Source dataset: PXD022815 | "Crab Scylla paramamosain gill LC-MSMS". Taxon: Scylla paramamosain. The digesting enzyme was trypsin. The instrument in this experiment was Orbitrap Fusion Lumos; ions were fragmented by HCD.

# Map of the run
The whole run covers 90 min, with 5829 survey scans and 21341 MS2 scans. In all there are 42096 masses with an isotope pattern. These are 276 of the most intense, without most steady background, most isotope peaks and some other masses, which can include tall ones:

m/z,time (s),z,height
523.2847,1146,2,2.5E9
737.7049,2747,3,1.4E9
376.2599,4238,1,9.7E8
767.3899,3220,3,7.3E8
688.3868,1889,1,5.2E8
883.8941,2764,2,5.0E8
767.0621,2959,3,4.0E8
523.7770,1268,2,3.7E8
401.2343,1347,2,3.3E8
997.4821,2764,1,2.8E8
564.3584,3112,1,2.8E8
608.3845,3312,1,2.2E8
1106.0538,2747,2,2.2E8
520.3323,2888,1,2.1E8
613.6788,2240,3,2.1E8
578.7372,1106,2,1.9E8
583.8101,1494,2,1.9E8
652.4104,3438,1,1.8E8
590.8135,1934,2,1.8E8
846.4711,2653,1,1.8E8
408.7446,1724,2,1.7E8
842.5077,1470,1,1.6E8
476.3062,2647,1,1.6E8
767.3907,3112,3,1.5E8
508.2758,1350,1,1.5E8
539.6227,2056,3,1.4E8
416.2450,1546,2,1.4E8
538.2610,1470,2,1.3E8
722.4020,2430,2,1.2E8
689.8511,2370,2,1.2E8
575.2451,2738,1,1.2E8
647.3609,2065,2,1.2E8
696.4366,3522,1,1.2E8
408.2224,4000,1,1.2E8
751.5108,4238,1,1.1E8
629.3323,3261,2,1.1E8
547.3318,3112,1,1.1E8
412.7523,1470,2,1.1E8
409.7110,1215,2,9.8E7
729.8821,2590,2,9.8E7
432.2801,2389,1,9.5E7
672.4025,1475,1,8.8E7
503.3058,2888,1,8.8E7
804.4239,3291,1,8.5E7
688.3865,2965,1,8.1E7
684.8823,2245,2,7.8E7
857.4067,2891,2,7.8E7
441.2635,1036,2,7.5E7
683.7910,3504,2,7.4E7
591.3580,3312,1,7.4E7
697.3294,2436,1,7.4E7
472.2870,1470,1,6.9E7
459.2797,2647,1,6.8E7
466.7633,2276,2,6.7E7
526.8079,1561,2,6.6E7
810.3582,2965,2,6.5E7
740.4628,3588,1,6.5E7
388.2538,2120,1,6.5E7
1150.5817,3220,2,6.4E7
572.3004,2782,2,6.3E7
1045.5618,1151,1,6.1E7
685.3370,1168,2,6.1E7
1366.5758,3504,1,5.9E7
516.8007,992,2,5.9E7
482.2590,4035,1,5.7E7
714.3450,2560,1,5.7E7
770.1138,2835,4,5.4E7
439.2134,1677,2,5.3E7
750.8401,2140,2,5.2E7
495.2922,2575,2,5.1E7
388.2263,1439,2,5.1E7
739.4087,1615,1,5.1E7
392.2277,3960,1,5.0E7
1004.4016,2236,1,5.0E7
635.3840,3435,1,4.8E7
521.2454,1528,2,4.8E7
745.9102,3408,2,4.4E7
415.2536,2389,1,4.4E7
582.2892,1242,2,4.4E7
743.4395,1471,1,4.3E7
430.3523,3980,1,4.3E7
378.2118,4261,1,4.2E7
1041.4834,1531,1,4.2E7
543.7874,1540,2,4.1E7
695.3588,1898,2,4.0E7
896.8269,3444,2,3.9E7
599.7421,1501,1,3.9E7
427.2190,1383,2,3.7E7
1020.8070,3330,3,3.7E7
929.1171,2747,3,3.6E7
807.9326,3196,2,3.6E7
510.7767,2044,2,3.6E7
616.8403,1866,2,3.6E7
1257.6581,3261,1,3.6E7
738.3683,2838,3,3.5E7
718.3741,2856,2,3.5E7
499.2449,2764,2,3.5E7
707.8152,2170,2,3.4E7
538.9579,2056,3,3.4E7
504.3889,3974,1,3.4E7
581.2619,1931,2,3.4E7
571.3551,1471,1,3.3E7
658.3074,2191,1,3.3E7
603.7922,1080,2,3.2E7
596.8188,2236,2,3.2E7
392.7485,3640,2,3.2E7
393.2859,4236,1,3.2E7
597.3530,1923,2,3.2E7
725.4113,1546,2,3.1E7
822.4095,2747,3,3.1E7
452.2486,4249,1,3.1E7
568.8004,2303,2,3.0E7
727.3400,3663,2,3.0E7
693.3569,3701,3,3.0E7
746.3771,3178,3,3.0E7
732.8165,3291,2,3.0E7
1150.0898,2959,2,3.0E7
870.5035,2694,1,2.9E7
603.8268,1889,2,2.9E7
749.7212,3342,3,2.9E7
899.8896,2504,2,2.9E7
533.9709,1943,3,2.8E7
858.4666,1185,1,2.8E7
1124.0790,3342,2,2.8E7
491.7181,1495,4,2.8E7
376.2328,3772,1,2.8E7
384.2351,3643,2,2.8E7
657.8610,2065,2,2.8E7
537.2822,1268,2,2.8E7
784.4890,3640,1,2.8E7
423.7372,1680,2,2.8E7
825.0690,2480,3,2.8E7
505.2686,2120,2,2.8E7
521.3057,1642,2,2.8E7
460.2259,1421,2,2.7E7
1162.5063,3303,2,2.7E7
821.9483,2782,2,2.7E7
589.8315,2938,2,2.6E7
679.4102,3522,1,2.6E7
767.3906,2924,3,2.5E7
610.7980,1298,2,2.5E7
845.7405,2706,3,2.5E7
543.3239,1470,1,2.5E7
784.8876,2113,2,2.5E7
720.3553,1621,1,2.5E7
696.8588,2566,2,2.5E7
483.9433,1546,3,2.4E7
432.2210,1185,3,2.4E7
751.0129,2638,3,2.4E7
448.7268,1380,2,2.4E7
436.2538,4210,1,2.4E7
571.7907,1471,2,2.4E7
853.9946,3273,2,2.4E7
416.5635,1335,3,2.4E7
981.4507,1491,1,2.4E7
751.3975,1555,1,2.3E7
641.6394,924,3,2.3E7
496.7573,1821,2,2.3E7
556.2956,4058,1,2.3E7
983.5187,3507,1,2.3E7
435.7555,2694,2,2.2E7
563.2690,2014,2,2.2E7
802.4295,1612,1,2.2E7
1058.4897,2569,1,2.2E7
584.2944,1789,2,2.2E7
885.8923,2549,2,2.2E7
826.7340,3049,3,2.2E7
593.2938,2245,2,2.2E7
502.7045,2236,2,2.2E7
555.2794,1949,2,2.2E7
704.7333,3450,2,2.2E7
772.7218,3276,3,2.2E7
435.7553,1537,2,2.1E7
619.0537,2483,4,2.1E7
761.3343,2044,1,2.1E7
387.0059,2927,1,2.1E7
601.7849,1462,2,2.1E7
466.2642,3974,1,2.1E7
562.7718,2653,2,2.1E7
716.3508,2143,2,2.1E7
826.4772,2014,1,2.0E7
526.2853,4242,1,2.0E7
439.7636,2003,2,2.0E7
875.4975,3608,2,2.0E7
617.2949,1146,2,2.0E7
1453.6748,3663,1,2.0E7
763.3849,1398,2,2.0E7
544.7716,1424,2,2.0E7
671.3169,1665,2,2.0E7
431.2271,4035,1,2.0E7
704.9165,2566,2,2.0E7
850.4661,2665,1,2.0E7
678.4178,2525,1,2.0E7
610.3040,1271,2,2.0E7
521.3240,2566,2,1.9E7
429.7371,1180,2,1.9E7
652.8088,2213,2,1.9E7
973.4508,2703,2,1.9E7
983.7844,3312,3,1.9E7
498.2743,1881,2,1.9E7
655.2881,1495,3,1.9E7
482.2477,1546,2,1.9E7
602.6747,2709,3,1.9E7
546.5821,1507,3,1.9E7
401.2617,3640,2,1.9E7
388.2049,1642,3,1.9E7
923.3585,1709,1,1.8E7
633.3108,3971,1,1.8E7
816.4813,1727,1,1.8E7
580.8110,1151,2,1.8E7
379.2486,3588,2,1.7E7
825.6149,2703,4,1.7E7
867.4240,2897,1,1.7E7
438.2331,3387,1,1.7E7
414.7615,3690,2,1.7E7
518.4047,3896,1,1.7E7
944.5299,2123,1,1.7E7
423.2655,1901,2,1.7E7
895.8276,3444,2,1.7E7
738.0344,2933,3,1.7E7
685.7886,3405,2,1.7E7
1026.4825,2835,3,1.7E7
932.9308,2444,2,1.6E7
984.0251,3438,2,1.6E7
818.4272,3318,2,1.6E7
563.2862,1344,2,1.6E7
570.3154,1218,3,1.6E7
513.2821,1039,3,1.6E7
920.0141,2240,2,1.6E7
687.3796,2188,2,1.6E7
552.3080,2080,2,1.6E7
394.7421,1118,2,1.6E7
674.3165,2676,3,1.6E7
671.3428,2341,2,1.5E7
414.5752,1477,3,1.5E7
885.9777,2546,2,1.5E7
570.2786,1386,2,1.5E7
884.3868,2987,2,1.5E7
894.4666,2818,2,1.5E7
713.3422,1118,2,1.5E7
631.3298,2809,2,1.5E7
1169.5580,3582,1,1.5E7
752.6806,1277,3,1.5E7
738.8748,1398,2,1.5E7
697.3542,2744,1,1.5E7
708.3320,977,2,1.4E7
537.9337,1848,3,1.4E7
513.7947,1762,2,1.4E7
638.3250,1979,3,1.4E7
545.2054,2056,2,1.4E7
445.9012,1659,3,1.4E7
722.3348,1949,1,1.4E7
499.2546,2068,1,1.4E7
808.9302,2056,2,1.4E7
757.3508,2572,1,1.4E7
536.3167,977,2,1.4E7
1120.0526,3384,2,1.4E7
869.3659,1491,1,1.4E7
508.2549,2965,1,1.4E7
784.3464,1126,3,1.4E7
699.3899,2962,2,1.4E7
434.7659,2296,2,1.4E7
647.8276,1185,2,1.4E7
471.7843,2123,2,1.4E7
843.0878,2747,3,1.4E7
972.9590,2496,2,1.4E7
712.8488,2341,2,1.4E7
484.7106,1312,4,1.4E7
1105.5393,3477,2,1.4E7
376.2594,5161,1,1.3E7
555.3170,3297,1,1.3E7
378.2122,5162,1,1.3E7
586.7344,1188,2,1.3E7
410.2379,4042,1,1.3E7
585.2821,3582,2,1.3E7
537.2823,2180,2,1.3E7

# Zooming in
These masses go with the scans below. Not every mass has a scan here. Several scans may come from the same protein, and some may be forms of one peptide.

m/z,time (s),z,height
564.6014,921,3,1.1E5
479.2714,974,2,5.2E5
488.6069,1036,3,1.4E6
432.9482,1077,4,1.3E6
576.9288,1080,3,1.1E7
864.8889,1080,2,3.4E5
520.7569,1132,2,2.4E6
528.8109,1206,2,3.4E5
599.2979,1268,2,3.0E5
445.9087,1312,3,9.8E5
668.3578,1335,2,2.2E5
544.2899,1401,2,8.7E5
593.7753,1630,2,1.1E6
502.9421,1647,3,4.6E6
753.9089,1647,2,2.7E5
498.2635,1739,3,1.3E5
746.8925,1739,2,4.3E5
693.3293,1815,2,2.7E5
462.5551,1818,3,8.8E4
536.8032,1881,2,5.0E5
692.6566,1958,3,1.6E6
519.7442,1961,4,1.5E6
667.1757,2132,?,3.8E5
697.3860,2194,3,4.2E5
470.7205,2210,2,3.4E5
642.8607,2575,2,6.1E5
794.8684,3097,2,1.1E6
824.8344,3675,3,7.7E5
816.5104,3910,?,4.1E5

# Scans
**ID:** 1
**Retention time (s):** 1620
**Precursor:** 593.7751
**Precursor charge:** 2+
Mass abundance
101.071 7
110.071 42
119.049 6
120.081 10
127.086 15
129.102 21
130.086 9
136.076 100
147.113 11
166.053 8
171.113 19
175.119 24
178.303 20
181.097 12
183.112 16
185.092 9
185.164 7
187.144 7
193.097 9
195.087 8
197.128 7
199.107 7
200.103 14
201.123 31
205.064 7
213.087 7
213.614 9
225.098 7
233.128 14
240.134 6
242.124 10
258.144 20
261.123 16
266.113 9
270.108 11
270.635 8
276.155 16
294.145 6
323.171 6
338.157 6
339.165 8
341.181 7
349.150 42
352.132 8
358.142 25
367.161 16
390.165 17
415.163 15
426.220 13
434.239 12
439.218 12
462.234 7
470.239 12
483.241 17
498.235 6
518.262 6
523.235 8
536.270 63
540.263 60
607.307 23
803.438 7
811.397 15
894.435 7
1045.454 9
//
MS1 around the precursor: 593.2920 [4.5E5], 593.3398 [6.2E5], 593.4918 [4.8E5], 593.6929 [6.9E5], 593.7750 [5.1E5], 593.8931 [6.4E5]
Fragment ions: 147.113 -> y1, 276.155 -> y2, 439.218 -> y3, 536.270 -> y4, 607.307 -> y5, 811.397 -> y7, 129.102 -> y1-H2O, 130.086 -> y1-NH3, 258.144 -> y2-H2O, 518.262 -> y4-H2O, 894.435 -> y8-CH4SO, 358.142 -> b3-H2O, 415.163 -> b4-H2O, 201.123 -> a2, 352.132 -> M[Oxidation]GF internal, 390.165 -> PYE internal, 120.081 -> Imm-F, 136.076 -> Imm-Y
Putative peptide: EVM[Oxidation]GFAPYEK
Confidence: almost certain
Close rivals: none

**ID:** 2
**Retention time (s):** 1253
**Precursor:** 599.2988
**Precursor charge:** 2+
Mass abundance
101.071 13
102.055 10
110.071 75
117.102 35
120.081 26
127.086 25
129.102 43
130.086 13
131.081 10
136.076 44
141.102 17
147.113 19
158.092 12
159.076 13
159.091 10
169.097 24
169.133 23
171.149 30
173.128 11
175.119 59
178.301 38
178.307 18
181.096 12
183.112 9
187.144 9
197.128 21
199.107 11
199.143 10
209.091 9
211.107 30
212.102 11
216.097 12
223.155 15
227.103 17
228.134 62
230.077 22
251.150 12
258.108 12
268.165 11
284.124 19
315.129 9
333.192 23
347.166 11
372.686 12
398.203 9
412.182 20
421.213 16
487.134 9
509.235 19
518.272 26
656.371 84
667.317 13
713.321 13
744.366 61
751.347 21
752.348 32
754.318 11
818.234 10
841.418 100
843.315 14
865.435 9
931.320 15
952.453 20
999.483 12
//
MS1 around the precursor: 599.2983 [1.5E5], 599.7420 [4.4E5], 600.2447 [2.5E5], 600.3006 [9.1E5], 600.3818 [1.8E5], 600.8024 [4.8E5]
Fragment ions: 147.113 -> y1, 333.192 -> y2, 518.272 -> y4, 744.366 -> y6, 372.686 -> y6++, 841.418 -> y7, 421.213 -> y7++, 228.134 -> b2, 129.102 -> y1-H2O, 130.086 -> y1-NH3, 952.453 -> y8-H2O, 211.107 -> b2-NH3, 284.124 -> PEG internal, 315.129 -> EGQ internal, 412.182 -> PEGQ internal, 509.235 -> PPEGQ internal, 101.071 -> Imm-Q, 102.055 -> Imm-E, 159.091 -> Imm-W
Putative peptide: VQEPPEGQWK
Confidence: almost certain
Close rivals: none

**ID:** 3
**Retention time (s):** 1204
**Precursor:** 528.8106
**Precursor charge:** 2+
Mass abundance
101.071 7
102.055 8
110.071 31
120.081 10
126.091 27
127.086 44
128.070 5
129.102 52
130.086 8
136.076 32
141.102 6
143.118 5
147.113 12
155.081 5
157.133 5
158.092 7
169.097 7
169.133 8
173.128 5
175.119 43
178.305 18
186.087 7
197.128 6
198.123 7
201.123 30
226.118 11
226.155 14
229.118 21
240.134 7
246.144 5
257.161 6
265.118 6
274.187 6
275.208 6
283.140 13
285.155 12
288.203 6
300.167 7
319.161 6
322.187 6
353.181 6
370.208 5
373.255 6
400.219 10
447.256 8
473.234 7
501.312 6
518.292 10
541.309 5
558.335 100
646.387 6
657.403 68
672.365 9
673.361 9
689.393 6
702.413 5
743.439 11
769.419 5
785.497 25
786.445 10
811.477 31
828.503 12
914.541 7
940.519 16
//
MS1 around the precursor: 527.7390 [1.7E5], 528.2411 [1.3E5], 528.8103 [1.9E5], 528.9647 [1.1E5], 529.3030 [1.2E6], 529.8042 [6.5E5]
Fragment ions: 175.119 -> y1, 274.187 -> y2, 373.255 -> y3, 501.312 -> y4, 558.335 -> y5, 657.403 -> y6, 828.503 -> y7, 229.118 -> b2, 400.219 -> b3, 158.092 -> y1-NH3, 257.161 -> y2-NH3, 541.309 -> y5-NH3, 811.477 -> y7-NH3, 940.519 -> y8-NH3, 201.123 -> a2, 186.087 -> GQ internal, 285.155 -> VGQ internal, 101.071 -> Imm-Q, 102.055 -> Imm-E
Putative peptide: VEK[Carbamyl]VGQVVR
Confidence: highly likely
Close rivals: none

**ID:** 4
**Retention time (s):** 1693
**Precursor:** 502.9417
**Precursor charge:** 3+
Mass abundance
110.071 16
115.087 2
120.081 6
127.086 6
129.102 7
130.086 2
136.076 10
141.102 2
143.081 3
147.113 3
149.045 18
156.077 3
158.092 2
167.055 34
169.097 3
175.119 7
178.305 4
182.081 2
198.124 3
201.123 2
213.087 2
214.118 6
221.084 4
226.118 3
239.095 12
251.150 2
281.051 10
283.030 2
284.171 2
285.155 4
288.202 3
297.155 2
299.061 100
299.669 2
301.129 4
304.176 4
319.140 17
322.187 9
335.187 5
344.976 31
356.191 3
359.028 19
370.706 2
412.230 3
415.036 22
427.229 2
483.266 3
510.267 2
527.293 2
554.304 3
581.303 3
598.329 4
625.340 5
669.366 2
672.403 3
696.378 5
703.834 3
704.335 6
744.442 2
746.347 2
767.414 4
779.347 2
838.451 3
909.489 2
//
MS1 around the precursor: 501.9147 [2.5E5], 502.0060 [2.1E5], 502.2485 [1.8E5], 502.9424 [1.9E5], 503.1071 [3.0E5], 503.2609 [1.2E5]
Fragment ions: 147.113 -> y1, 284.171 -> y2, 412.230 -> y4, 483.266 -> y5, 554.304 -> y6, 625.340 -> y7, 696.378 -> y8, 767.414 -> y9, 838.451 -> y10, 909.489 -> y11, 527.293 -> b6, 598.329 -> b7, 299.669 -> b7++, 669.366 -> b8, 335.187 -> b8++, 370.706 -> b9++, 129.102 -> y1-H2O, 130.086 -> y1-NH3, 226.118 -> b2-NH3, 297.155 -> b3-NH3, 510.267 -> b6-NH3, 581.303 -> b7-NH3, 110.071 -> Imm-H
Putative peptide: [Carbamyl]-KAAAAAAAAAAAAAAGHK
Confidence: about even
Close rivals: K[Carbamyl]AAAAAAAAAAAAAAGHK [less likely]

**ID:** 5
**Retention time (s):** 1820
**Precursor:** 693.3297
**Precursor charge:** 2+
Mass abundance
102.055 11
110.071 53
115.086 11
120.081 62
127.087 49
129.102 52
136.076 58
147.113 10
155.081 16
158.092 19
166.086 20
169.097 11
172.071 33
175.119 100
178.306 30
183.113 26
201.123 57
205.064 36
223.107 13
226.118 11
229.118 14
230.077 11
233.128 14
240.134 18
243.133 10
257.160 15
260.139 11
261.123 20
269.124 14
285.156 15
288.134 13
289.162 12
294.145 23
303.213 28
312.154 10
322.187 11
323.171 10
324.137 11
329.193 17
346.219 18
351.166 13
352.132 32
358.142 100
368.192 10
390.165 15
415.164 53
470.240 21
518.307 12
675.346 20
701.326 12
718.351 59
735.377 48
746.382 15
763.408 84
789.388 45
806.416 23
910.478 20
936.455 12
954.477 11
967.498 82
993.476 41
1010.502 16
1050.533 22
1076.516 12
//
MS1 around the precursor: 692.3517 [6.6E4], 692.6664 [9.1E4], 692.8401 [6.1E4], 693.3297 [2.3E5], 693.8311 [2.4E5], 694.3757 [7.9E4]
Against scan 1, the neutral mass is about 199.11 Da heavier. Moved by the same mass: scan 1's y1 to 346.219 (y2 here), y4 to 735.377 (y5 here), y5 to 806.416 (y6 here), y7 to 1010.502 (y8 here).
Fragment ions: 175.119 -> y1, 346.219 -> y2, 735.377 -> y5, 368.192 -> y5++, 806.416 -> y6, 1010.502 -> y8, 229.118 -> b2, 158.092 -> y1-NH3, 329.193 -> y2-NH3, 718.351 -> y5-NH3, 789.388 -> y6-NH3, 936.455 -> y7-NH3, 993.476 -> y8-NH3, 312.154 -> b3-CH4SO, 358.142 -> b3-H2O, 415.164 -> b4-H2O, 102.055 -> a1, 201.123 -> a2, 169.097 -> AP internal, 205.064 -> M[Oxidation]G internal, 233.128 -> PY-CO internal, 261.123 -> PY internal, 352.132 -> M[Oxidation]GF internal, 390.165 -> PYE internal, 120.081 -> Imm-F, 136.076 -> Imm-Y
Putative peptide: EVM[Oxidation]GFAPYEK[Carbamyl]R
Confidence: highly likely
Close rivals: none

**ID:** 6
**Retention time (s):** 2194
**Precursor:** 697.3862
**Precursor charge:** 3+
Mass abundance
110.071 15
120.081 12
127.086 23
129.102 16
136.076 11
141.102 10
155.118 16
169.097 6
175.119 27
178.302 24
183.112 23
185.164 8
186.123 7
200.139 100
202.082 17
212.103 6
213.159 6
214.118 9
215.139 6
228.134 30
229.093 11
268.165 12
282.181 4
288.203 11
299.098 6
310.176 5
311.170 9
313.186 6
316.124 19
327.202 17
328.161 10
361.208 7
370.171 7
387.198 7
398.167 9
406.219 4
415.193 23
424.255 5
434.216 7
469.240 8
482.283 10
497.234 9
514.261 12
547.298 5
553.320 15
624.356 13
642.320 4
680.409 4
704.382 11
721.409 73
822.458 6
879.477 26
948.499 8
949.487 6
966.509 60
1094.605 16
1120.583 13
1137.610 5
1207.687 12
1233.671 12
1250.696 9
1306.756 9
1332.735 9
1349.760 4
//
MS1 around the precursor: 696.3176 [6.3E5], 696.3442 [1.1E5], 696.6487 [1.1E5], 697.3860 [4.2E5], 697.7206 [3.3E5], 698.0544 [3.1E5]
Fragment ions: 175.119 -> y1, 288.203 -> y2, 482.283 -> y4, 553.320 -> y5, 624.356 -> y6, 721.409 -> y7, 361.208 -> y7++, 822.458 -> y8, 879.477 -> y9, 966.509 -> y10, 1137.610 -> y11, 1250.696 -> y12, 1349.760 -> y13, 228.134 -> b2, 327.202 -> b3, 642.320 -> b6, 704.382 -> y7-NH3, 948.499 -> y10-H2O, 949.487 -> y10-NH3, 1120.583 -> y11-NH3, 1233.671 -> y12-NH3, 1332.735 -> y13-NH3, 310.176 -> b3-NH3, 200.139 -> a2, 141.102 -> PA-CO internal, 169.097 -> PA internal, 185.164 -> LV-CO internal, 186.123 -> NV-CO internal, 202.082 -> SN internal, 213.159 -> LV internal, 214.118 -> NV internal, 229.093 -> NN internal, 313.186 -> NVV internal, 316.124 -> SNN internal, 328.161 -> NNV internal, 415.193 -> VSNN internal, 434.216 -> PAAGH internal, 547.298 -> PAAGHL internal, 110.071 -> Imm-H
Putative peptide: NLVSNNVVLK[Carbamyl]SGTPAAGHLR
Confidence: highly likely
Close rivals: none

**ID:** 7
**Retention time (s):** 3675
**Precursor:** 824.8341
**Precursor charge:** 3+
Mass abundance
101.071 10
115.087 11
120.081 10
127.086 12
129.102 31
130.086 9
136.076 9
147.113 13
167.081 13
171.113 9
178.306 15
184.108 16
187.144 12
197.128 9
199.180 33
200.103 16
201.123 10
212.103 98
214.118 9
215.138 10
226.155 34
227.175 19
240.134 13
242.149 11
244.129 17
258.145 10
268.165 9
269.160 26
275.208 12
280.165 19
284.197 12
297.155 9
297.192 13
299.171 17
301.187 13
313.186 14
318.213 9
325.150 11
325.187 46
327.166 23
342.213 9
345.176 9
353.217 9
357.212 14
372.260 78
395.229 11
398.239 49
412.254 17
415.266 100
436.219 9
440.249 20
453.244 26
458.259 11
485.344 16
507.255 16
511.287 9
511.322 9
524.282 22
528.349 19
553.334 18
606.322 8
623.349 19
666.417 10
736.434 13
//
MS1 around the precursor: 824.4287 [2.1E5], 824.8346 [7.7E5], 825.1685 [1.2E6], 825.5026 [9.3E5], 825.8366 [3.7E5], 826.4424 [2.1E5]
Fragment ions: 147.113 -> y1, 318.213 -> y2, 415.266 -> y3, 528.349 -> y4, 227.175 -> b2, 129.102 -> y1-H2O, 130.086 -> y1-NH3, 301.187 -> y2-NH3, 398.239 -> y3-NH3, 511.322 -> y4-NH3, 353.217 -> b4-H2O, 553.334 -> b6-H2O, 666.417 -> b7-H2O, 199.180 -> a2, 214.118 -> GGV internal, 240.134 -> LSG-H2O internal, 244.129 -> SGV internal, 258.145 -> LSG internal, 284.197 -> AVL internal, 299.171 -> QAV internal, 313.186 -> IAQ internal, 325.187 -> LPN internal, 345.176 -> SGVT internal, 357.212 -> LSGV internal, 412.254 -> IQAV internal, 453.244 -> PNIQ internal, 524.282 -> PNIQA internal, 623.349 -> PNIQAV internal, 101.071 -> Imm-Q
Putative peptide: LLSGVTIAQGGVLPNIQAVLLPK[Carbamyl]K
Confidence: less likely
Close rivals: LLSGVTIAQGGVLPNIQAVLLPKK[Carbamyl] [less likely]

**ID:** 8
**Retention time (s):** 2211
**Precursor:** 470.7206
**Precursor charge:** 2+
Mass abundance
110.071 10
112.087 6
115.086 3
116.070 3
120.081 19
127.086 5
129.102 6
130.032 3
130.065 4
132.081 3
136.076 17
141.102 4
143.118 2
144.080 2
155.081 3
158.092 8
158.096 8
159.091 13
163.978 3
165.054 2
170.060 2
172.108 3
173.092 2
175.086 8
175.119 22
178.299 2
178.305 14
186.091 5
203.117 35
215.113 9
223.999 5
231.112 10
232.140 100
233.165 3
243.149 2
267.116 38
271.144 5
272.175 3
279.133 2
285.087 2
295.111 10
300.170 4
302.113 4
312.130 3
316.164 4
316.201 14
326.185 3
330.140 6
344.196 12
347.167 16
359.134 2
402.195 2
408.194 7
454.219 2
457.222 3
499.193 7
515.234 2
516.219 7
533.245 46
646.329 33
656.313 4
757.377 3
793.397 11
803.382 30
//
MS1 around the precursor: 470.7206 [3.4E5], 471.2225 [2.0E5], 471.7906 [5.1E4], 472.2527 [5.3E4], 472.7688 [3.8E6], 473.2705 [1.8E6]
Fragment ions: 175.119 -> y1, 232.140 -> y2, 347.167 -> y3, 533.245 -> y4, 646.329 -> y5, 793.397 -> y6, 295.111 -> b2, 408.194 -> b3, 158.092 -> y1-NH3, 215.113 -> y2-NH3, 330.140 -> y3-NH3, 515.234 -> y4-H2O, 516.219 -> y4-NH3, 231.112 -> b2-CH4SO, 344.196 -> b3-CH4SO, 267.116 -> a2, 272.175 -> IW-CO internal, 300.170 -> IW internal, 302.113 -> WD internal, 359.134 -> WDG internal, 112.087 -> Imm-R-NH3, 120.081 -> Imm-F, 159.091 -> Imm-W
Putative peptide: M[Oxidation]FIWDGR
Confidence: almost certain
Close rivals: none

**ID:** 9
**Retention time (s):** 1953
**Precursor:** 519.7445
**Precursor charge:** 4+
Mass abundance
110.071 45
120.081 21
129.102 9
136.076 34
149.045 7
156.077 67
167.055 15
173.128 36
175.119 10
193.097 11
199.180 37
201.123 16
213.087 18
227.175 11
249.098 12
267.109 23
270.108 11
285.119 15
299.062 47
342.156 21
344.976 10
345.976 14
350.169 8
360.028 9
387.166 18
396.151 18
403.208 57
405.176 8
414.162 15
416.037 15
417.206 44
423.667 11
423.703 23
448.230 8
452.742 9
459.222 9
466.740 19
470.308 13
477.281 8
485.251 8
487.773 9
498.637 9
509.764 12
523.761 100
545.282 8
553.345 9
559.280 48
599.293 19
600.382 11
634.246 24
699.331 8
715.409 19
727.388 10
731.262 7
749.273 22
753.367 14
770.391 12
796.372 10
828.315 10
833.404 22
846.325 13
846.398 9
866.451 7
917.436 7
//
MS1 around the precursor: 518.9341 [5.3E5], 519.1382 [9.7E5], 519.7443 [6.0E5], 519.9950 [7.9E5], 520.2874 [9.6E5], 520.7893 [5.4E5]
Fragment ions: 156.077 -> y1, 285.119 -> y2, 414.162 -> y3, 634.246 -> y5, 749.273 -> y6, 846.325 -> y7, 423.667 -> y7++, 201.123 -> b2, 485.251 -> b4, 599.293 -> b5, 833.404 -> b7, 417.206 -> b7++, 466.740 -> b8++, 523.761 -> b9++, 559.280 -> b10++, 267.109 -> y2-H2O, 396.151 -> y3-H2O, 731.262 -> y6-H2O, 828.315 -> y7-H2O, 173.128 -> a2, 213.087 -> PD internal, 270.108 -> PDG internal, 448.230 -> NPHV internal, 110.071 -> Imm-H, 120.081 -> Imm-F, 136.076 -> Imm-Y
Putative peptide: SLFHNPHVNALPDGYEEH
Confidence: almost certain
Close rivals: none

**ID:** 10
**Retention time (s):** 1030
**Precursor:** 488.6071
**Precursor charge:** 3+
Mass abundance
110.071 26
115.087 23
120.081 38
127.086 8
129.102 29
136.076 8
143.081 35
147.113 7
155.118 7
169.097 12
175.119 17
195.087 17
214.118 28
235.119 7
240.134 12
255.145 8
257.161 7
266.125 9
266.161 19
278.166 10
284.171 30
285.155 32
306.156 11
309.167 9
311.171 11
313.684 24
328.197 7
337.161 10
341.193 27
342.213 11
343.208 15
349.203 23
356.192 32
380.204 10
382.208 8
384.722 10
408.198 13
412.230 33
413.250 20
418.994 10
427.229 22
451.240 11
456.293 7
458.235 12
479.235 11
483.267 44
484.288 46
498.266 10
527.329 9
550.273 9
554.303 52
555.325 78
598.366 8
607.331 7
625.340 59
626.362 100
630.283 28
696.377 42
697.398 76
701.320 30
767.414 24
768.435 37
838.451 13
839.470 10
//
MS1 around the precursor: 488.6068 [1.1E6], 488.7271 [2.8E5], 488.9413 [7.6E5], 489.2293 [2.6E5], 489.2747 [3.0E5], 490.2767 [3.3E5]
Fragment ions: 147.113 -> y1, 284.171 -> y2, 341.193 -> y3, 412.230 -> y4, 483.267 -> y5, 554.303 -> y6, 625.340 -> y7, 696.377 -> y8, 767.414 -> y9, 838.451 -> y10, 342.213 -> b4, 413.250 -> b5, 484.288 -> b6, 555.325 -> b7, 278.166 -> b7++, 626.362 -> b8, 313.684 -> b8++, 697.398 -> b9, 349.203 -> b9++, 768.435 -> b10, 384.722 -> b10++, 839.470 -> b11, 129.102 -> y1-H2O, 266.161 -> y2-H2O, 127.086 -> b3-H2O++, 456.293 -> a6, 527.329 -> a7, 598.366 -> a8, 115.087 -> AA-CO internal, 143.081 -> AA internal, 195.087 -> GH internal, 214.118 -> AAA internal, 266.125 -> AGH internal, 285.155 -> AAAA internal, 337.161 -> AAGH internal, 110.071 -> Imm-H
Putative peptide: KAAAAAAAAAAAAAAGHK
Confidence: almost certain
Close rivals: none

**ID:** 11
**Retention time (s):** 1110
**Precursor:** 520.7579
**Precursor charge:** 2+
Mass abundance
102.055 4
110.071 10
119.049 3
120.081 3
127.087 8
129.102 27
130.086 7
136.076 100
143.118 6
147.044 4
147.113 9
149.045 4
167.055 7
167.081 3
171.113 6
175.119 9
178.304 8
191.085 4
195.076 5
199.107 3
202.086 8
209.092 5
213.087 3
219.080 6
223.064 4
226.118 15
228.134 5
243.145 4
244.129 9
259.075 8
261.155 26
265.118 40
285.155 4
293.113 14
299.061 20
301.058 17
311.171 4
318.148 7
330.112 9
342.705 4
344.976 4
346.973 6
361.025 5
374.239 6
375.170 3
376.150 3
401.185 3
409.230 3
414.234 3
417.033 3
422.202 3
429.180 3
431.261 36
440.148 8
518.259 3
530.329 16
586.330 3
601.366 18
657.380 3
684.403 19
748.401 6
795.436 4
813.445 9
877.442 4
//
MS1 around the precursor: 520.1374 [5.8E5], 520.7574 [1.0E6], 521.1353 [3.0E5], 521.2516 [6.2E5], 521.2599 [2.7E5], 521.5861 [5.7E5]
Fragment ions: 147.113 -> y1, 261.155 -> y2, 374.239 -> y3, 431.261 -> y4, 530.329 -> y5, 601.366 -> y6, 748.401 -> y7, 877.442 -> y8, 293.113 -> b2, 440.148 -> b3, 129.102 -> y1-H2O, 130.086 -> y1-NH3, 243.145 -> y2-H2O, 244.129 -> y2-NH3, 414.234 -> y4-NH3, 684.403 -> y7-CH4SO, 813.445 -> y8-CH4SO, 376.150 -> b3-CH4SO, 265.118 -> a2, 143.118 -> AV-CO internal, 171.113 -> AV internal, 191.085 -> M[Oxidation]A-CO internal, 219.080 -> M[Oxidation]A internal, 228.134 -> LN internal, 285.155 -> GLN internal, 318.148 -> M[Oxidation]AV internal, 375.170 -> M[Oxidation]AVG internal, 102.055 -> Imm-E, 136.076 -> Imm-Y
Putative peptide: YEM[Oxidation]AVGLNK
Confidence: almost certain
Close rivals: none

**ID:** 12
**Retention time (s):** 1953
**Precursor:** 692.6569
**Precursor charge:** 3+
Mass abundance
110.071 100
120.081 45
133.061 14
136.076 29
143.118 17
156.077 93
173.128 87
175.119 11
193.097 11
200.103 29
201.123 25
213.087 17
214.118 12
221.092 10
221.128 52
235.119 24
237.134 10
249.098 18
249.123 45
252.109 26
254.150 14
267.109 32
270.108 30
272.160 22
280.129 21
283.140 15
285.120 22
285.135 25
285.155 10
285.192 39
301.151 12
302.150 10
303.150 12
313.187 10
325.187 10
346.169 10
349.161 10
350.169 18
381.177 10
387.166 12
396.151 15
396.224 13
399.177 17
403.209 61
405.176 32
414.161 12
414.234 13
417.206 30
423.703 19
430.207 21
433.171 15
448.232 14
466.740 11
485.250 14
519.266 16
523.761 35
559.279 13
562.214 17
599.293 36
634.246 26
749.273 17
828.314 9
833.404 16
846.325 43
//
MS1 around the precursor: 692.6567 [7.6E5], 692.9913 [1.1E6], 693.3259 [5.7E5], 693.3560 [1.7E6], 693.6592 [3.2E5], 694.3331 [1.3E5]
The same neutral mass as scan 9, in a different charge state and at about the same time. Shared peaks include scan 9's b9++, b10++, y1, y2, y3, y5, y6 and y7.
Fragment ions: 156.077 -> y1, 285.120 -> y2, 414.161 -> y3, 634.246 -> y5, 749.273 -> y6, 846.325 -> y7, 201.123 -> b2, 485.250 -> b4, 599.293 -> b5, 833.404 -> b7, 417.206 -> b7++, 466.740 -> b8++, 523.761 -> b9++, 559.279 -> b10++, 267.109 -> y2-H2O, 396.151 -> y3-H2O, 828.314 -> y7-H2O, 173.128 -> a2, 193.097 -> GY-CO internal, 213.087 -> PD internal, 214.118 -> VN internal, 221.092 -> GY internal, 235.119 -> PH internal, 237.134 -> HV internal, 252.109 -> HN internal, 270.108 -> PDG internal, 285.135 -> FH internal, 285.155 -> VNA internal, 349.161 -> HNP internal, 396.224 -> NALP internal, 399.177 -> FHN internal, 433.171 -> PDGY internal, 448.232 -> NPHV internal, 519.266 -> PHVNA internal, 562.214 -> PDGYE internal, 110.071 -> Imm-H, 120.081 -> Imm-F, 136.076 -> Imm-Y
Putative peptide: SLFHNPHVNALPDGYEEH
Confidence: almost certain
Close rivals: none

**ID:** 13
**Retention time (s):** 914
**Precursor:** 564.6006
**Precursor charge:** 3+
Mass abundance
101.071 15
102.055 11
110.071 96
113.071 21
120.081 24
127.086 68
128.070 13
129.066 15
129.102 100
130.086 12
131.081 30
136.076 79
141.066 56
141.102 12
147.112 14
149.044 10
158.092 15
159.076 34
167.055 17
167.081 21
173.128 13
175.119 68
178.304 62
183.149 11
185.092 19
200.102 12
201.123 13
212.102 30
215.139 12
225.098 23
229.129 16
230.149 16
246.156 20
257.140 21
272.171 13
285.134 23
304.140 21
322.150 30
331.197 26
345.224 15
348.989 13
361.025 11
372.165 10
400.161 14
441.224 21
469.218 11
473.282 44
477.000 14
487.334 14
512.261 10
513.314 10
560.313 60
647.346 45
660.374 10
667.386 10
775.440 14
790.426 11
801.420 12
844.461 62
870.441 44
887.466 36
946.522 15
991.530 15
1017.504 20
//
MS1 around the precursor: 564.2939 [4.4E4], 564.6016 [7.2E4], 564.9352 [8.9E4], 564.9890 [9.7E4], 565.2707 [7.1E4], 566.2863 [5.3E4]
Fragment ions: no ion series assigned
Putative peptide: not identified

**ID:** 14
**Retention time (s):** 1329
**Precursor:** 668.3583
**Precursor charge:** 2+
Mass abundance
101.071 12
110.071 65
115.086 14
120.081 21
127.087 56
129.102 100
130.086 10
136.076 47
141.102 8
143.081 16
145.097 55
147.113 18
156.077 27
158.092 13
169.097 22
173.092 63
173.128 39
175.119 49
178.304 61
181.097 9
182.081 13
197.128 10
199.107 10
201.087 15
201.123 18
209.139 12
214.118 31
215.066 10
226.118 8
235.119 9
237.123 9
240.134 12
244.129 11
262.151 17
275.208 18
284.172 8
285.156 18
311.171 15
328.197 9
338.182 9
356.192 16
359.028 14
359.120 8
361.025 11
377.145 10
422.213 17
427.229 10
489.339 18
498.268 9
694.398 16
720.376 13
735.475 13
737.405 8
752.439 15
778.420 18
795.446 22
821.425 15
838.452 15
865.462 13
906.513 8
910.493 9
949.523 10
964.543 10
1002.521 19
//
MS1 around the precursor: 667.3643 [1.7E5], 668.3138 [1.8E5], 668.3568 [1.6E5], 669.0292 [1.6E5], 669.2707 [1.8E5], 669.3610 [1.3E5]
Against scan 10, the neutral mass is about 128.10 Da lighter. Shared peaks include scan 10's y1, y2 and y10. Shifted by that mass: scan 10's b4 to 214.118 (b3 here), b5 to 285.156 (b4 here), b6 to 356.192 (b5 here), b7 to 427.229 (b6 here), b8 to 498.268 (b7 here).
Fragment ions: 147.113 -> y1, 284.172 -> y2, 838.452 -> y10, 143.081 -> b2, 214.118 -> b3, 285.156 -> b4, 356.192 -> b5, 427.229 -> b6, 498.268 -> b7, 129.102 -> y1-H2O, 130.086 -> y1-NH3, 821.425 -> y10-NH3, 338.182 -> b5-H2O, 115.086 -> a2, 328.197 -> a5, 110.071 -> Imm-H
Putative peptide: AAAAAAAAAAAAAAGHK
Confidence: almost certain
Close rivals: none

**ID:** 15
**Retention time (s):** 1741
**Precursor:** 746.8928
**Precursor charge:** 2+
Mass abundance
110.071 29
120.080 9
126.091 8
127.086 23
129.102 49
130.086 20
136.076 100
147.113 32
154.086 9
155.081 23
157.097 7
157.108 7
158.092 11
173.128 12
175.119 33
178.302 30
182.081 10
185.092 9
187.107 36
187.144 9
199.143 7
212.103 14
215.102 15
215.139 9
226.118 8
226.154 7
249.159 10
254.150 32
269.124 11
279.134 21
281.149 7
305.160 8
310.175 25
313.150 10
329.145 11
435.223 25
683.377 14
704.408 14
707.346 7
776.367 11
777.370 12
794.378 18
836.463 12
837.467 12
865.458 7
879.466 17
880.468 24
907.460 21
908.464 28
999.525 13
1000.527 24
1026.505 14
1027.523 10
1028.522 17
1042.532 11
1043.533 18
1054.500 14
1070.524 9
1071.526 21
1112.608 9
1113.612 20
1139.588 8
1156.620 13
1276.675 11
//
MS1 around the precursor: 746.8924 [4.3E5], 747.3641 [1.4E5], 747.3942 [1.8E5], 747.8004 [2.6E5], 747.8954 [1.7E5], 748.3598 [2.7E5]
Fragment ions: 147.113 -> y1, 310.175 -> y2, 707.346 -> b5, 794.378 -> b6, 907.460 -> b7, 1070.524 -> b8, 129.102 -> y1-H2O, 130.086 -> y1-NH3, 776.367 -> b6-H2O, 879.466 -> a7, 1042.532 -> a8, 136.076 -> Imm-Y
Putative peptide: RK[Carbamyl]ESYSIYIYK
Confidence: highly likely
Close rivals: none

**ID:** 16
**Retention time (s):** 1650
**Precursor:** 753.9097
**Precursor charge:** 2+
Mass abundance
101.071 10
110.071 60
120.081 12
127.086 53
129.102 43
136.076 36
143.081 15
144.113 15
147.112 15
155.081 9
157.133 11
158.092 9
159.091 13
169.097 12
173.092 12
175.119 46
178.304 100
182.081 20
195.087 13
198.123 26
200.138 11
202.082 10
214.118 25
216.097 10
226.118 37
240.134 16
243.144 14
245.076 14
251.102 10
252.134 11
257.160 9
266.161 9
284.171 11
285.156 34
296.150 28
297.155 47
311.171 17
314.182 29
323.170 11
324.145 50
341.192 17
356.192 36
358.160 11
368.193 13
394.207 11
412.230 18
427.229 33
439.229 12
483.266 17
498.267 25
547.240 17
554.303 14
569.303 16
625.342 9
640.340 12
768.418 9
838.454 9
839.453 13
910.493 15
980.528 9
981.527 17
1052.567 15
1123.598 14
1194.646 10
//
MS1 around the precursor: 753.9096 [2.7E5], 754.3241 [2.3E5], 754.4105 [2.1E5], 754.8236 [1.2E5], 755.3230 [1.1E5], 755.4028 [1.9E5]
Compared with scan 10, this peptide measures about 43.01 Da heavier. The peaks in common include that scan's y1, y2, y3, y4, y5, y6, y7 and y10.
Fragment ions: 147.112 -> y1, 284.171 -> y2, 341.192 -> y3, 412.230 -> y4, 483.266 -> y5, 554.303 -> y6, 625.342 -> y7, 838.454 -> y10, 980.528 -> y12, 243.144 -> b2, 314.182 -> b3, 129.102 -> y1-H2O, 266.161 -> y2-H2O, 226.118 -> b2-NH3, 297.155 -> b3-NH3, 368.193 -> b4-NH3, 439.229 -> b5-NH3, 144.113 -> a1, 214.118 -> AAA internal, 285.156 -> AAAA internal, 110.071 -> Imm-H
Putative peptide: K[Carbamyl]AAAAAAAAAAAAAAGHK
Confidence: highly likely
Close rivals: none

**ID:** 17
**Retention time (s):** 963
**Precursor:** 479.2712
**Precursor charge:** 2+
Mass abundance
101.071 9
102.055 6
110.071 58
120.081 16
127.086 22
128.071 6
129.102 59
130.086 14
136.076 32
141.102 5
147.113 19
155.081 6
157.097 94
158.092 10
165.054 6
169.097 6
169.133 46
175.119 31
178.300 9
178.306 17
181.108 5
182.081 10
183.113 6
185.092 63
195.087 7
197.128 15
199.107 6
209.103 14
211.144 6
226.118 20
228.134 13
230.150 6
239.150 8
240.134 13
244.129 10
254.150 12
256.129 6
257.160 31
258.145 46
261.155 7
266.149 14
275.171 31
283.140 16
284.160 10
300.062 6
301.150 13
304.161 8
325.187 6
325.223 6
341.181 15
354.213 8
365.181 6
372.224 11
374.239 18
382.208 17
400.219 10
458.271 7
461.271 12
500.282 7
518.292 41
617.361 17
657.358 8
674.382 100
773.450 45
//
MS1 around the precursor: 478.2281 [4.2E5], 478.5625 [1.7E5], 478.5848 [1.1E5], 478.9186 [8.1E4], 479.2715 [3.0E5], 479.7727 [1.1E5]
Fragment ions: 147.113 -> y1, 275.171 -> y2, 374.239 -> y3, 461.271 -> y4, 518.292 -> y5, 617.361 -> y6, 674.382 -> y7, 773.450 -> y8, 185.092 -> b2, 284.160 -> b3, 341.181 -> b4, 129.102 -> y1-H2O, 130.086 -> y1-NH3, 257.160 -> y2-H2O, 258.145 -> y2-NH3, 500.282 -> y5-H2O, 657.358 -> y7-NH3, 266.149 -> b3-H2O, 157.097 -> a2, 169.133 -> PV-CO internal, 197.128 -> PV internal, 226.118 -> VGS-H2O internal, 228.134 -> VQ internal, 244.129 -> VGS internal, 254.150 -> PVG internal, 301.150 -> GVGS internal, 101.071 -> Imm-Q
Putative peptide: SPVGVGSVQK
Confidence: almost certain
Close rivals: none

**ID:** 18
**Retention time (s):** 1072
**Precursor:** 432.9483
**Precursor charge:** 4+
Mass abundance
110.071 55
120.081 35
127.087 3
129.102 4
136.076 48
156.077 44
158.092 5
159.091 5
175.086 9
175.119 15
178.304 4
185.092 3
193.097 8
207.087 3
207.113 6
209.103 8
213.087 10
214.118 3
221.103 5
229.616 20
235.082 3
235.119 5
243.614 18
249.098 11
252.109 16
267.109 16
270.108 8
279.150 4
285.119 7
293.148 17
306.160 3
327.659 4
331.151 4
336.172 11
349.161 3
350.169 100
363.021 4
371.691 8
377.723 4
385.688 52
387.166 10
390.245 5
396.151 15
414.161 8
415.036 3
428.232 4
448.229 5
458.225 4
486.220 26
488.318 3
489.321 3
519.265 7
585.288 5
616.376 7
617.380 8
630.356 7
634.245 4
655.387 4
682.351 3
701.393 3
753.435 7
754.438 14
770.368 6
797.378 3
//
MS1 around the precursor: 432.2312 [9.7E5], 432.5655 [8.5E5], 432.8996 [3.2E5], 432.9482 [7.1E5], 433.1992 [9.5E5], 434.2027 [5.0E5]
Against scan 12, this peptide measures about 347.18 Da lighter. Shared peaks include that scan's y1, y2, y3 and y5. Moved by the same mass, divided by the ion's charge: that scan's b5 to 252.109 (b2 here), b7 to 486.220 (b4 here), b7++ to 243.614 (b4++ here), b8++ to 293.148 (b5++ here), b9++ to 350.169 (b6++ here).
Fragment ions: 156.077 -> y1, 285.119 -> y2, 414.161 -> y3, 634.245 -> y5, 252.109 -> b2, 349.161 -> b3, 175.086 -> b3++, 486.220 -> b4, 243.614 -> b4++, 585.288 -> b5, 293.148 -> b5++, 350.169 -> b6++, 770.368 -> b7, 385.688 -> b7++, 267.109 -> y2-H2O, 396.151 -> y3-H2O, 235.082 -> b2-NH3, 331.151 -> b3-H2O, 458.225 -> a4, 185.092 -> PD-CO internal, 213.087 -> PD internal, 214.118 -> VN internal, 235.119 -> PH internal, 270.108 -> PDG internal, 448.229 -> NPHV internal, 519.265 -> PHVNA internal, 110.071 -> Imm-H, 136.076 -> Imm-Y
Putative peptide: HNPHVNALPDGYEEH
Confidence: almost certain
Close rivals: none

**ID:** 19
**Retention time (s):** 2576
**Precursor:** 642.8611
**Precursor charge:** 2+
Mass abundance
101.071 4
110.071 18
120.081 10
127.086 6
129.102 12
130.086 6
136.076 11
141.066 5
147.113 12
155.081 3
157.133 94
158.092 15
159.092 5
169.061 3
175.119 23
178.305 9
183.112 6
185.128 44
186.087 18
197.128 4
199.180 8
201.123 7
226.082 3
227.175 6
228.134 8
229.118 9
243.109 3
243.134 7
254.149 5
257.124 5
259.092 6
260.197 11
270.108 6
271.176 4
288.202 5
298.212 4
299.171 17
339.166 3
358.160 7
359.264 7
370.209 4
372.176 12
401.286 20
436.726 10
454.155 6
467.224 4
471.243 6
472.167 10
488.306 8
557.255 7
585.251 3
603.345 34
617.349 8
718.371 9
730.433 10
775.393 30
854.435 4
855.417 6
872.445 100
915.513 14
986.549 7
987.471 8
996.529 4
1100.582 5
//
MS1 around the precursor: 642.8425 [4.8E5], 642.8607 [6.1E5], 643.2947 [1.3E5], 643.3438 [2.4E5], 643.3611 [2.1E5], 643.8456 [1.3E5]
Fragment ions: 147.113 -> y1, 260.197 -> y2, 359.264 -> y3, 488.306 -> y4, 617.349 -> y5, 730.433 -> y6, 915.513 -> y8, 986.549 -> y9, 185.128 -> b2, 299.171 -> b3, 370.209 -> b4, 129.102 -> y1-H2O, 130.086 -> y1-NH3, 157.133 -> a2, 271.176 -> a3, 243.109 -> NAG internal, 257.124 -> AGQ internal, 358.160 -> EEV internal, 372.176 -> LEE internal, 471.243 -> LEEV internal, 101.071 -> Imm-Q
Putative peptide: ALNAGQLEEVIK
Confidence: almost certain
Close rivals: none

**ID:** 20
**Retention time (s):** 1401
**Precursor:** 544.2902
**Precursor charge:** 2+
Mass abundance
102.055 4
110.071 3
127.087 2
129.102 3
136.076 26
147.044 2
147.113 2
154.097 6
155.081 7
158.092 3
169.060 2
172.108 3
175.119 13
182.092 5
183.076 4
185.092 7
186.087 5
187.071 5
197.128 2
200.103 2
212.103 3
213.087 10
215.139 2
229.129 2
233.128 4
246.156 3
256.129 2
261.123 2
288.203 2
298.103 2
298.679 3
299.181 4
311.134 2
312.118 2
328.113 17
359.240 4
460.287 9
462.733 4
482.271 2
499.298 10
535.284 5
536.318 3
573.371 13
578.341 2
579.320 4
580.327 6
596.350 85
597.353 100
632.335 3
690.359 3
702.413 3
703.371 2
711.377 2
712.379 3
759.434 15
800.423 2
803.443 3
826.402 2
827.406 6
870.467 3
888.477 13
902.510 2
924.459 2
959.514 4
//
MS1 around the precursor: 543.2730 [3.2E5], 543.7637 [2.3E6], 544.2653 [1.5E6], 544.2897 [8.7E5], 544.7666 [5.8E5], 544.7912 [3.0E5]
Fragment ions: 175.119 -> y1, 246.156 -> y2, 359.240 -> y3, 460.287 -> y4, 573.371 -> y5, 702.413 -> y6, 759.434 -> y7, 888.477 -> y8, 959.514 -> y9, 200.103 -> b2, 158.092 -> y1-NH3, 229.129 -> y2-NH3, 870.467 -> y8-H2O, 182.092 -> b2-H2O, 183.076 -> b2-NH3, 311.134 -> b3-H2O, 312.118 -> b3-NH3, 172.108 -> a2, 535.284 -> prec-H2O++, 102.055 -> Imm-E
Putative peptide: QAEGELTLAR
Confidence: almost certain
Close rivals: none

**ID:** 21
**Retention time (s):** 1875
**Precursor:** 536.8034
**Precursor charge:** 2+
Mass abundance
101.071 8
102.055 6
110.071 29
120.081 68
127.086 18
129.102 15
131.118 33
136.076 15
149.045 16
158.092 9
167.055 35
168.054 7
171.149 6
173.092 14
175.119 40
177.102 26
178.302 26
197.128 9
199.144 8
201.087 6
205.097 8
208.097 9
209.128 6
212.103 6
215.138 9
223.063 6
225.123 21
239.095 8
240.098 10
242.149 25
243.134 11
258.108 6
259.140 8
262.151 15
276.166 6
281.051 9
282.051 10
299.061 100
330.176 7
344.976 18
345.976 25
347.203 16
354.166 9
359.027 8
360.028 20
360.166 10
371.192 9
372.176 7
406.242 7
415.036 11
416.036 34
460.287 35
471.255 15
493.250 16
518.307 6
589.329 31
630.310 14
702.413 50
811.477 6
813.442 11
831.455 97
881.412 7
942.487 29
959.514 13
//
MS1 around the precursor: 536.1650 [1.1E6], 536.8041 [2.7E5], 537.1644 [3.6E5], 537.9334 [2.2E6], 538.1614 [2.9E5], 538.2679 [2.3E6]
Fragment ions: 175.119 -> y1, 276.166 -> y2, 347.203 -> y3, 460.287 -> y4, 589.329 -> y5, 702.413 -> y6, 831.455 -> y7, 959.514 -> y8, 242.149 -> b2, 371.192 -> b3, 158.092 -> y1-NH3, 259.140 -> y2-NH3, 330.176 -> y3-NH3, 813.442 -> y7-H2O, 942.487 -> y8-NH3, 471.255 -> y8-H2O++, 225.123 -> b2-NH3, 354.166 -> b3-NH3, 372.176 -> ELE internal, 101.071 -> Imm-Q, 102.055 -> Imm-E
Putative peptide: LQELELATR
Confidence: almost certain
Close rivals: none

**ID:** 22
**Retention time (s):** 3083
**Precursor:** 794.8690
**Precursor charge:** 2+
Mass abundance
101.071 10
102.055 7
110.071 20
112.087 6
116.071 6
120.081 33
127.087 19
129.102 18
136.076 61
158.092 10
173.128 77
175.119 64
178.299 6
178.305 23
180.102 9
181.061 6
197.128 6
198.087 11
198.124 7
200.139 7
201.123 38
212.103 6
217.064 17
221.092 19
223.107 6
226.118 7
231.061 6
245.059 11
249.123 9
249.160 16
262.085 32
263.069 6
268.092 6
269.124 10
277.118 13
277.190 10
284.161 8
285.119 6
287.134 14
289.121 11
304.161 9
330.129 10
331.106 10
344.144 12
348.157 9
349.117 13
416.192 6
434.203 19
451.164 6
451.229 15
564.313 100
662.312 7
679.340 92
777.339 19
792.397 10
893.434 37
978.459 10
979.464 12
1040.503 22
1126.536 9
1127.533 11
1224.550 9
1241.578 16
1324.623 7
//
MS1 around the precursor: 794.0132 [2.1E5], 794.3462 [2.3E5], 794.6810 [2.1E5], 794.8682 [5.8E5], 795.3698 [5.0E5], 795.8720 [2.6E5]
Fragment ions: 175.119 -> y1, 304.161 -> y2, 451.229 -> y3, 564.313 -> y4, 679.340 -> y5, 893.434 -> y7, 1040.503 -> y8, 1127.533 -> y9, 1241.578 -> y10, 201.123 -> b2, 348.157 -> b3, 158.092 -> y1-NH3, 287.134 -> y2-NH3, 434.203 -> y3-NH3, 662.312 -> y5-NH3, 777.339 -> y6-NH3, 1224.550 -> y10-NH3, 1324.623 -> y11-CH4SO, 284.161 -> b3-CH4SO, 173.128 -> a2, 231.061 -> N[Deamidated]D internal, 249.123 -> FE-CO internal, 262.085 -> M[Oxidation]N internal, 277.118 -> FE internal, 330.129 -> VN[Deamidated]D internal, 331.106 -> M[Oxidation]NS-H2O internal, 344.144 -> N[Deamidated]DI internal, 349.117 -> M[Oxidation]NS internal, 102.055 -> Imm-E, 112.087 -> Imm-R-NH3, 120.081 -> Imm-F
Putative peptide: SIM[Oxidation]NSFVN[Deamidated]DIFER
Confidence: almost certain
Close rivals: none

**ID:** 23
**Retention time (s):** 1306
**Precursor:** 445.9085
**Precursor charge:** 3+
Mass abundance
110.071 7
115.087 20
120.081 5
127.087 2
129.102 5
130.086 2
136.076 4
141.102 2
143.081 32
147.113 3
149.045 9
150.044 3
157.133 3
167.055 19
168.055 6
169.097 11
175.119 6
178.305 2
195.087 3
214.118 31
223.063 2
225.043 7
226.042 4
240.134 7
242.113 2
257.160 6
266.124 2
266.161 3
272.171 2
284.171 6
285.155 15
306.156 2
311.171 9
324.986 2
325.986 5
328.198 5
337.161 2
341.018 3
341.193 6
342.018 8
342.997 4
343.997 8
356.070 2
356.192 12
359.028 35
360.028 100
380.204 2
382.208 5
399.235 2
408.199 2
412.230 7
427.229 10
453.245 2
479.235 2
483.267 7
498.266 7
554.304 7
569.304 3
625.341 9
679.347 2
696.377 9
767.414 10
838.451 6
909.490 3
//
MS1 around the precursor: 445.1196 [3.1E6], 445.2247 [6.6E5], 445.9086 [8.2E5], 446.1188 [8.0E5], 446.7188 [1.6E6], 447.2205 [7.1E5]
The same neutral mass as scan 14, at another charge and at about the same time. Shared peaks include scan 14's b3, b4, b5, b6, b7, y1, y2 and y10.
Fragment ions: 147.113 -> y1, 284.171 -> y2, 341.193 -> y3, 412.230 -> y4, 483.267 -> y5, 554.304 -> y6, 625.341 -> y7, 696.377 -> y8, 767.414 -> y9, 838.451 -> y10, 909.490 -> y11, 143.081 -> b2, 214.118 -> b3, 285.155 -> b4, 356.192 -> b5, 427.229 -> b6, 498.266 -> b7, 569.304 -> b8, 129.102 -> y1-H2O, 130.086 -> y1-NH3, 266.161 -> y2-H2O, 679.347 -> y8-NH3, 115.087 -> a2, 257.160 -> a4, 328.198 -> a5, 399.235 -> a6, 195.087 -> GH internal, 266.124 -> AGH internal, 337.161 -> AAGH internal, 110.071 -> Imm-H
Putative peptide: AAAAAAAAAAAAAAGHK
Confidence: almost certain
Close rivals: none

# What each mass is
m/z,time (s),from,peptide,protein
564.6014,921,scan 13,unknown,-
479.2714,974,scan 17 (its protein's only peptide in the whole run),SPVGVGSVQK,Ribosomal protein S19e (D2DT22) (rests on one peptide)
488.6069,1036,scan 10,KAAAAAAAAAAAAAAGHK,60S ribosomal protein L36 (A0AAW0UI26)
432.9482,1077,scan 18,HNPHVNALPDGYEEH,Cytochrome c oxidase subunit (A0AAW0T9K8)
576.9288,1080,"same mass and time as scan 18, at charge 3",HNPHVNALPDGYEEH,Cytochrome c oxidase subunit (A0AAW0T9K8)
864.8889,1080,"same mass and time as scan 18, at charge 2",HNPHVNALPDGYEEH,Cytochrome c oxidase subunit (A0AAW0T9K8)
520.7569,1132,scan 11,YEM[Oxidation]AVGLNK,60S ribosomal protein L36 (A0AAW0UI26)
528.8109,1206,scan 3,VEK[Carbamyl]VGQVVR,Rab GDP dissociation inhibitor (A0AAW0UXG0)
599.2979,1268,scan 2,VQEPPEGQWK,Uncharacterized protein (A0AAW0TK43)
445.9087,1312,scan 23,AAAAAAAAAAAAAAGHK,60S ribosomal protein L36 (A0AAW0UI26)
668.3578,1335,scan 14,AAAAAAAAAAAAAAGHK,60S ribosomal protein L36 (A0AAW0UI26)
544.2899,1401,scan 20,QAEGELTLAR,Uncharacterized protein (A0AAW0TK43)
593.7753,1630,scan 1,EVM[Oxidation]GFAPYEK,60S ribosomal protein L36 (A0AAW0UI26)
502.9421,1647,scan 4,[Carbamyl]-KAAAAAAAAAAAAAAGHK (site uncertain),60S ribosomal protein L36 (A0AAW0UI26)
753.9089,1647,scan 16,K[Carbamyl]AAAAAAAAAAAAAAGHK,60S ribosomal protein L36 (A0AAW0UI26)
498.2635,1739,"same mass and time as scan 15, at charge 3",RK[Carbamyl]ESYSIYIYK,Histone H2B (A0AAW0SHG6)
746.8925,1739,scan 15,RK[Carbamyl]ESYSIYIYK,Histone H2B (A0AAW0SHG6)
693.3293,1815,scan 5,EVM[Oxidation]GFAPYEK[Carbamyl]R,60S ribosomal protein L36 (A0AAW0UI26)
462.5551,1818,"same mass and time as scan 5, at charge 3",EVM[Oxidation]GFAPYEK[Carbamyl]R,60S ribosomal protein L36 (A0AAW0UI26)
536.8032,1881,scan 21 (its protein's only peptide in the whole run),LQELELATR,Mitochondrial ribosomal protein S28 (A0AAW0UE85) (rests on one peptide)
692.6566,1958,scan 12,SLFHNPHVNALPDGYEEH,Cytochrome c oxidase subunit (A0AAW0T9K8)
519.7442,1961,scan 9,SLFHNPHVNALPDGYEEH,Cytochrome c oxidase subunit (A0AAW0T9K8)
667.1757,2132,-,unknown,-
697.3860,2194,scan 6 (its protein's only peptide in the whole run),NLVSNNVVLK[Carbamyl]SGTPAAGHLR,Peroxinectin (A0AAW0SLS0) (rests on one peptide)
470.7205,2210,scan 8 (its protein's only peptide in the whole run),M[Oxidation]FIWDGR,Protein sleepless (A0AAW0TPS0) (rests on one peptide)
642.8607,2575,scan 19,ALNAGQLEEVIK,Uncharacterized protein (A0AAW0TK43)
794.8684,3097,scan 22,SIM[Oxidation]NSFVN[Deamidated]DIFER,Histone H2B (A0AAW0SHG6)
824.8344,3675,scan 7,LLSGVTIAQGGVLPNIQAVLLPK[Carbamyl]K (only a guess),"Histone H2A (A0AAW0SD18), if the peptide is right"
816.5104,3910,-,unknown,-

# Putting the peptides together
- Scans 1, 4, 5, 10, 11, 14, 16 and 23: 5 peptides of 60S ribosomal protein L36 (O3P69_003911, A0AAW0UI26). These scans cover residues 5-13, 46-56 and 99-116 of its 116 residues.
- Scans 2, 19 and 20: 3 peptides of Uncharacterized protein (O3P69_020038, A0AAW0TK43). These scans cover residues 70-91 and 103-112 of its 115 residues.
- Scans 9, 12 and 18: 2 peptides of Cytochrome c oxidase subunit (O3P69_009251, A0AAW0T9K8). These scans cover residues 87-104 of its 104 residues.
- Scans 15 and 22: 2 peptides of Histone H2B (O3P69_018379, A0AAW0SHG6). These scans cover residues 100-110 and 127-139 of its 192 residues.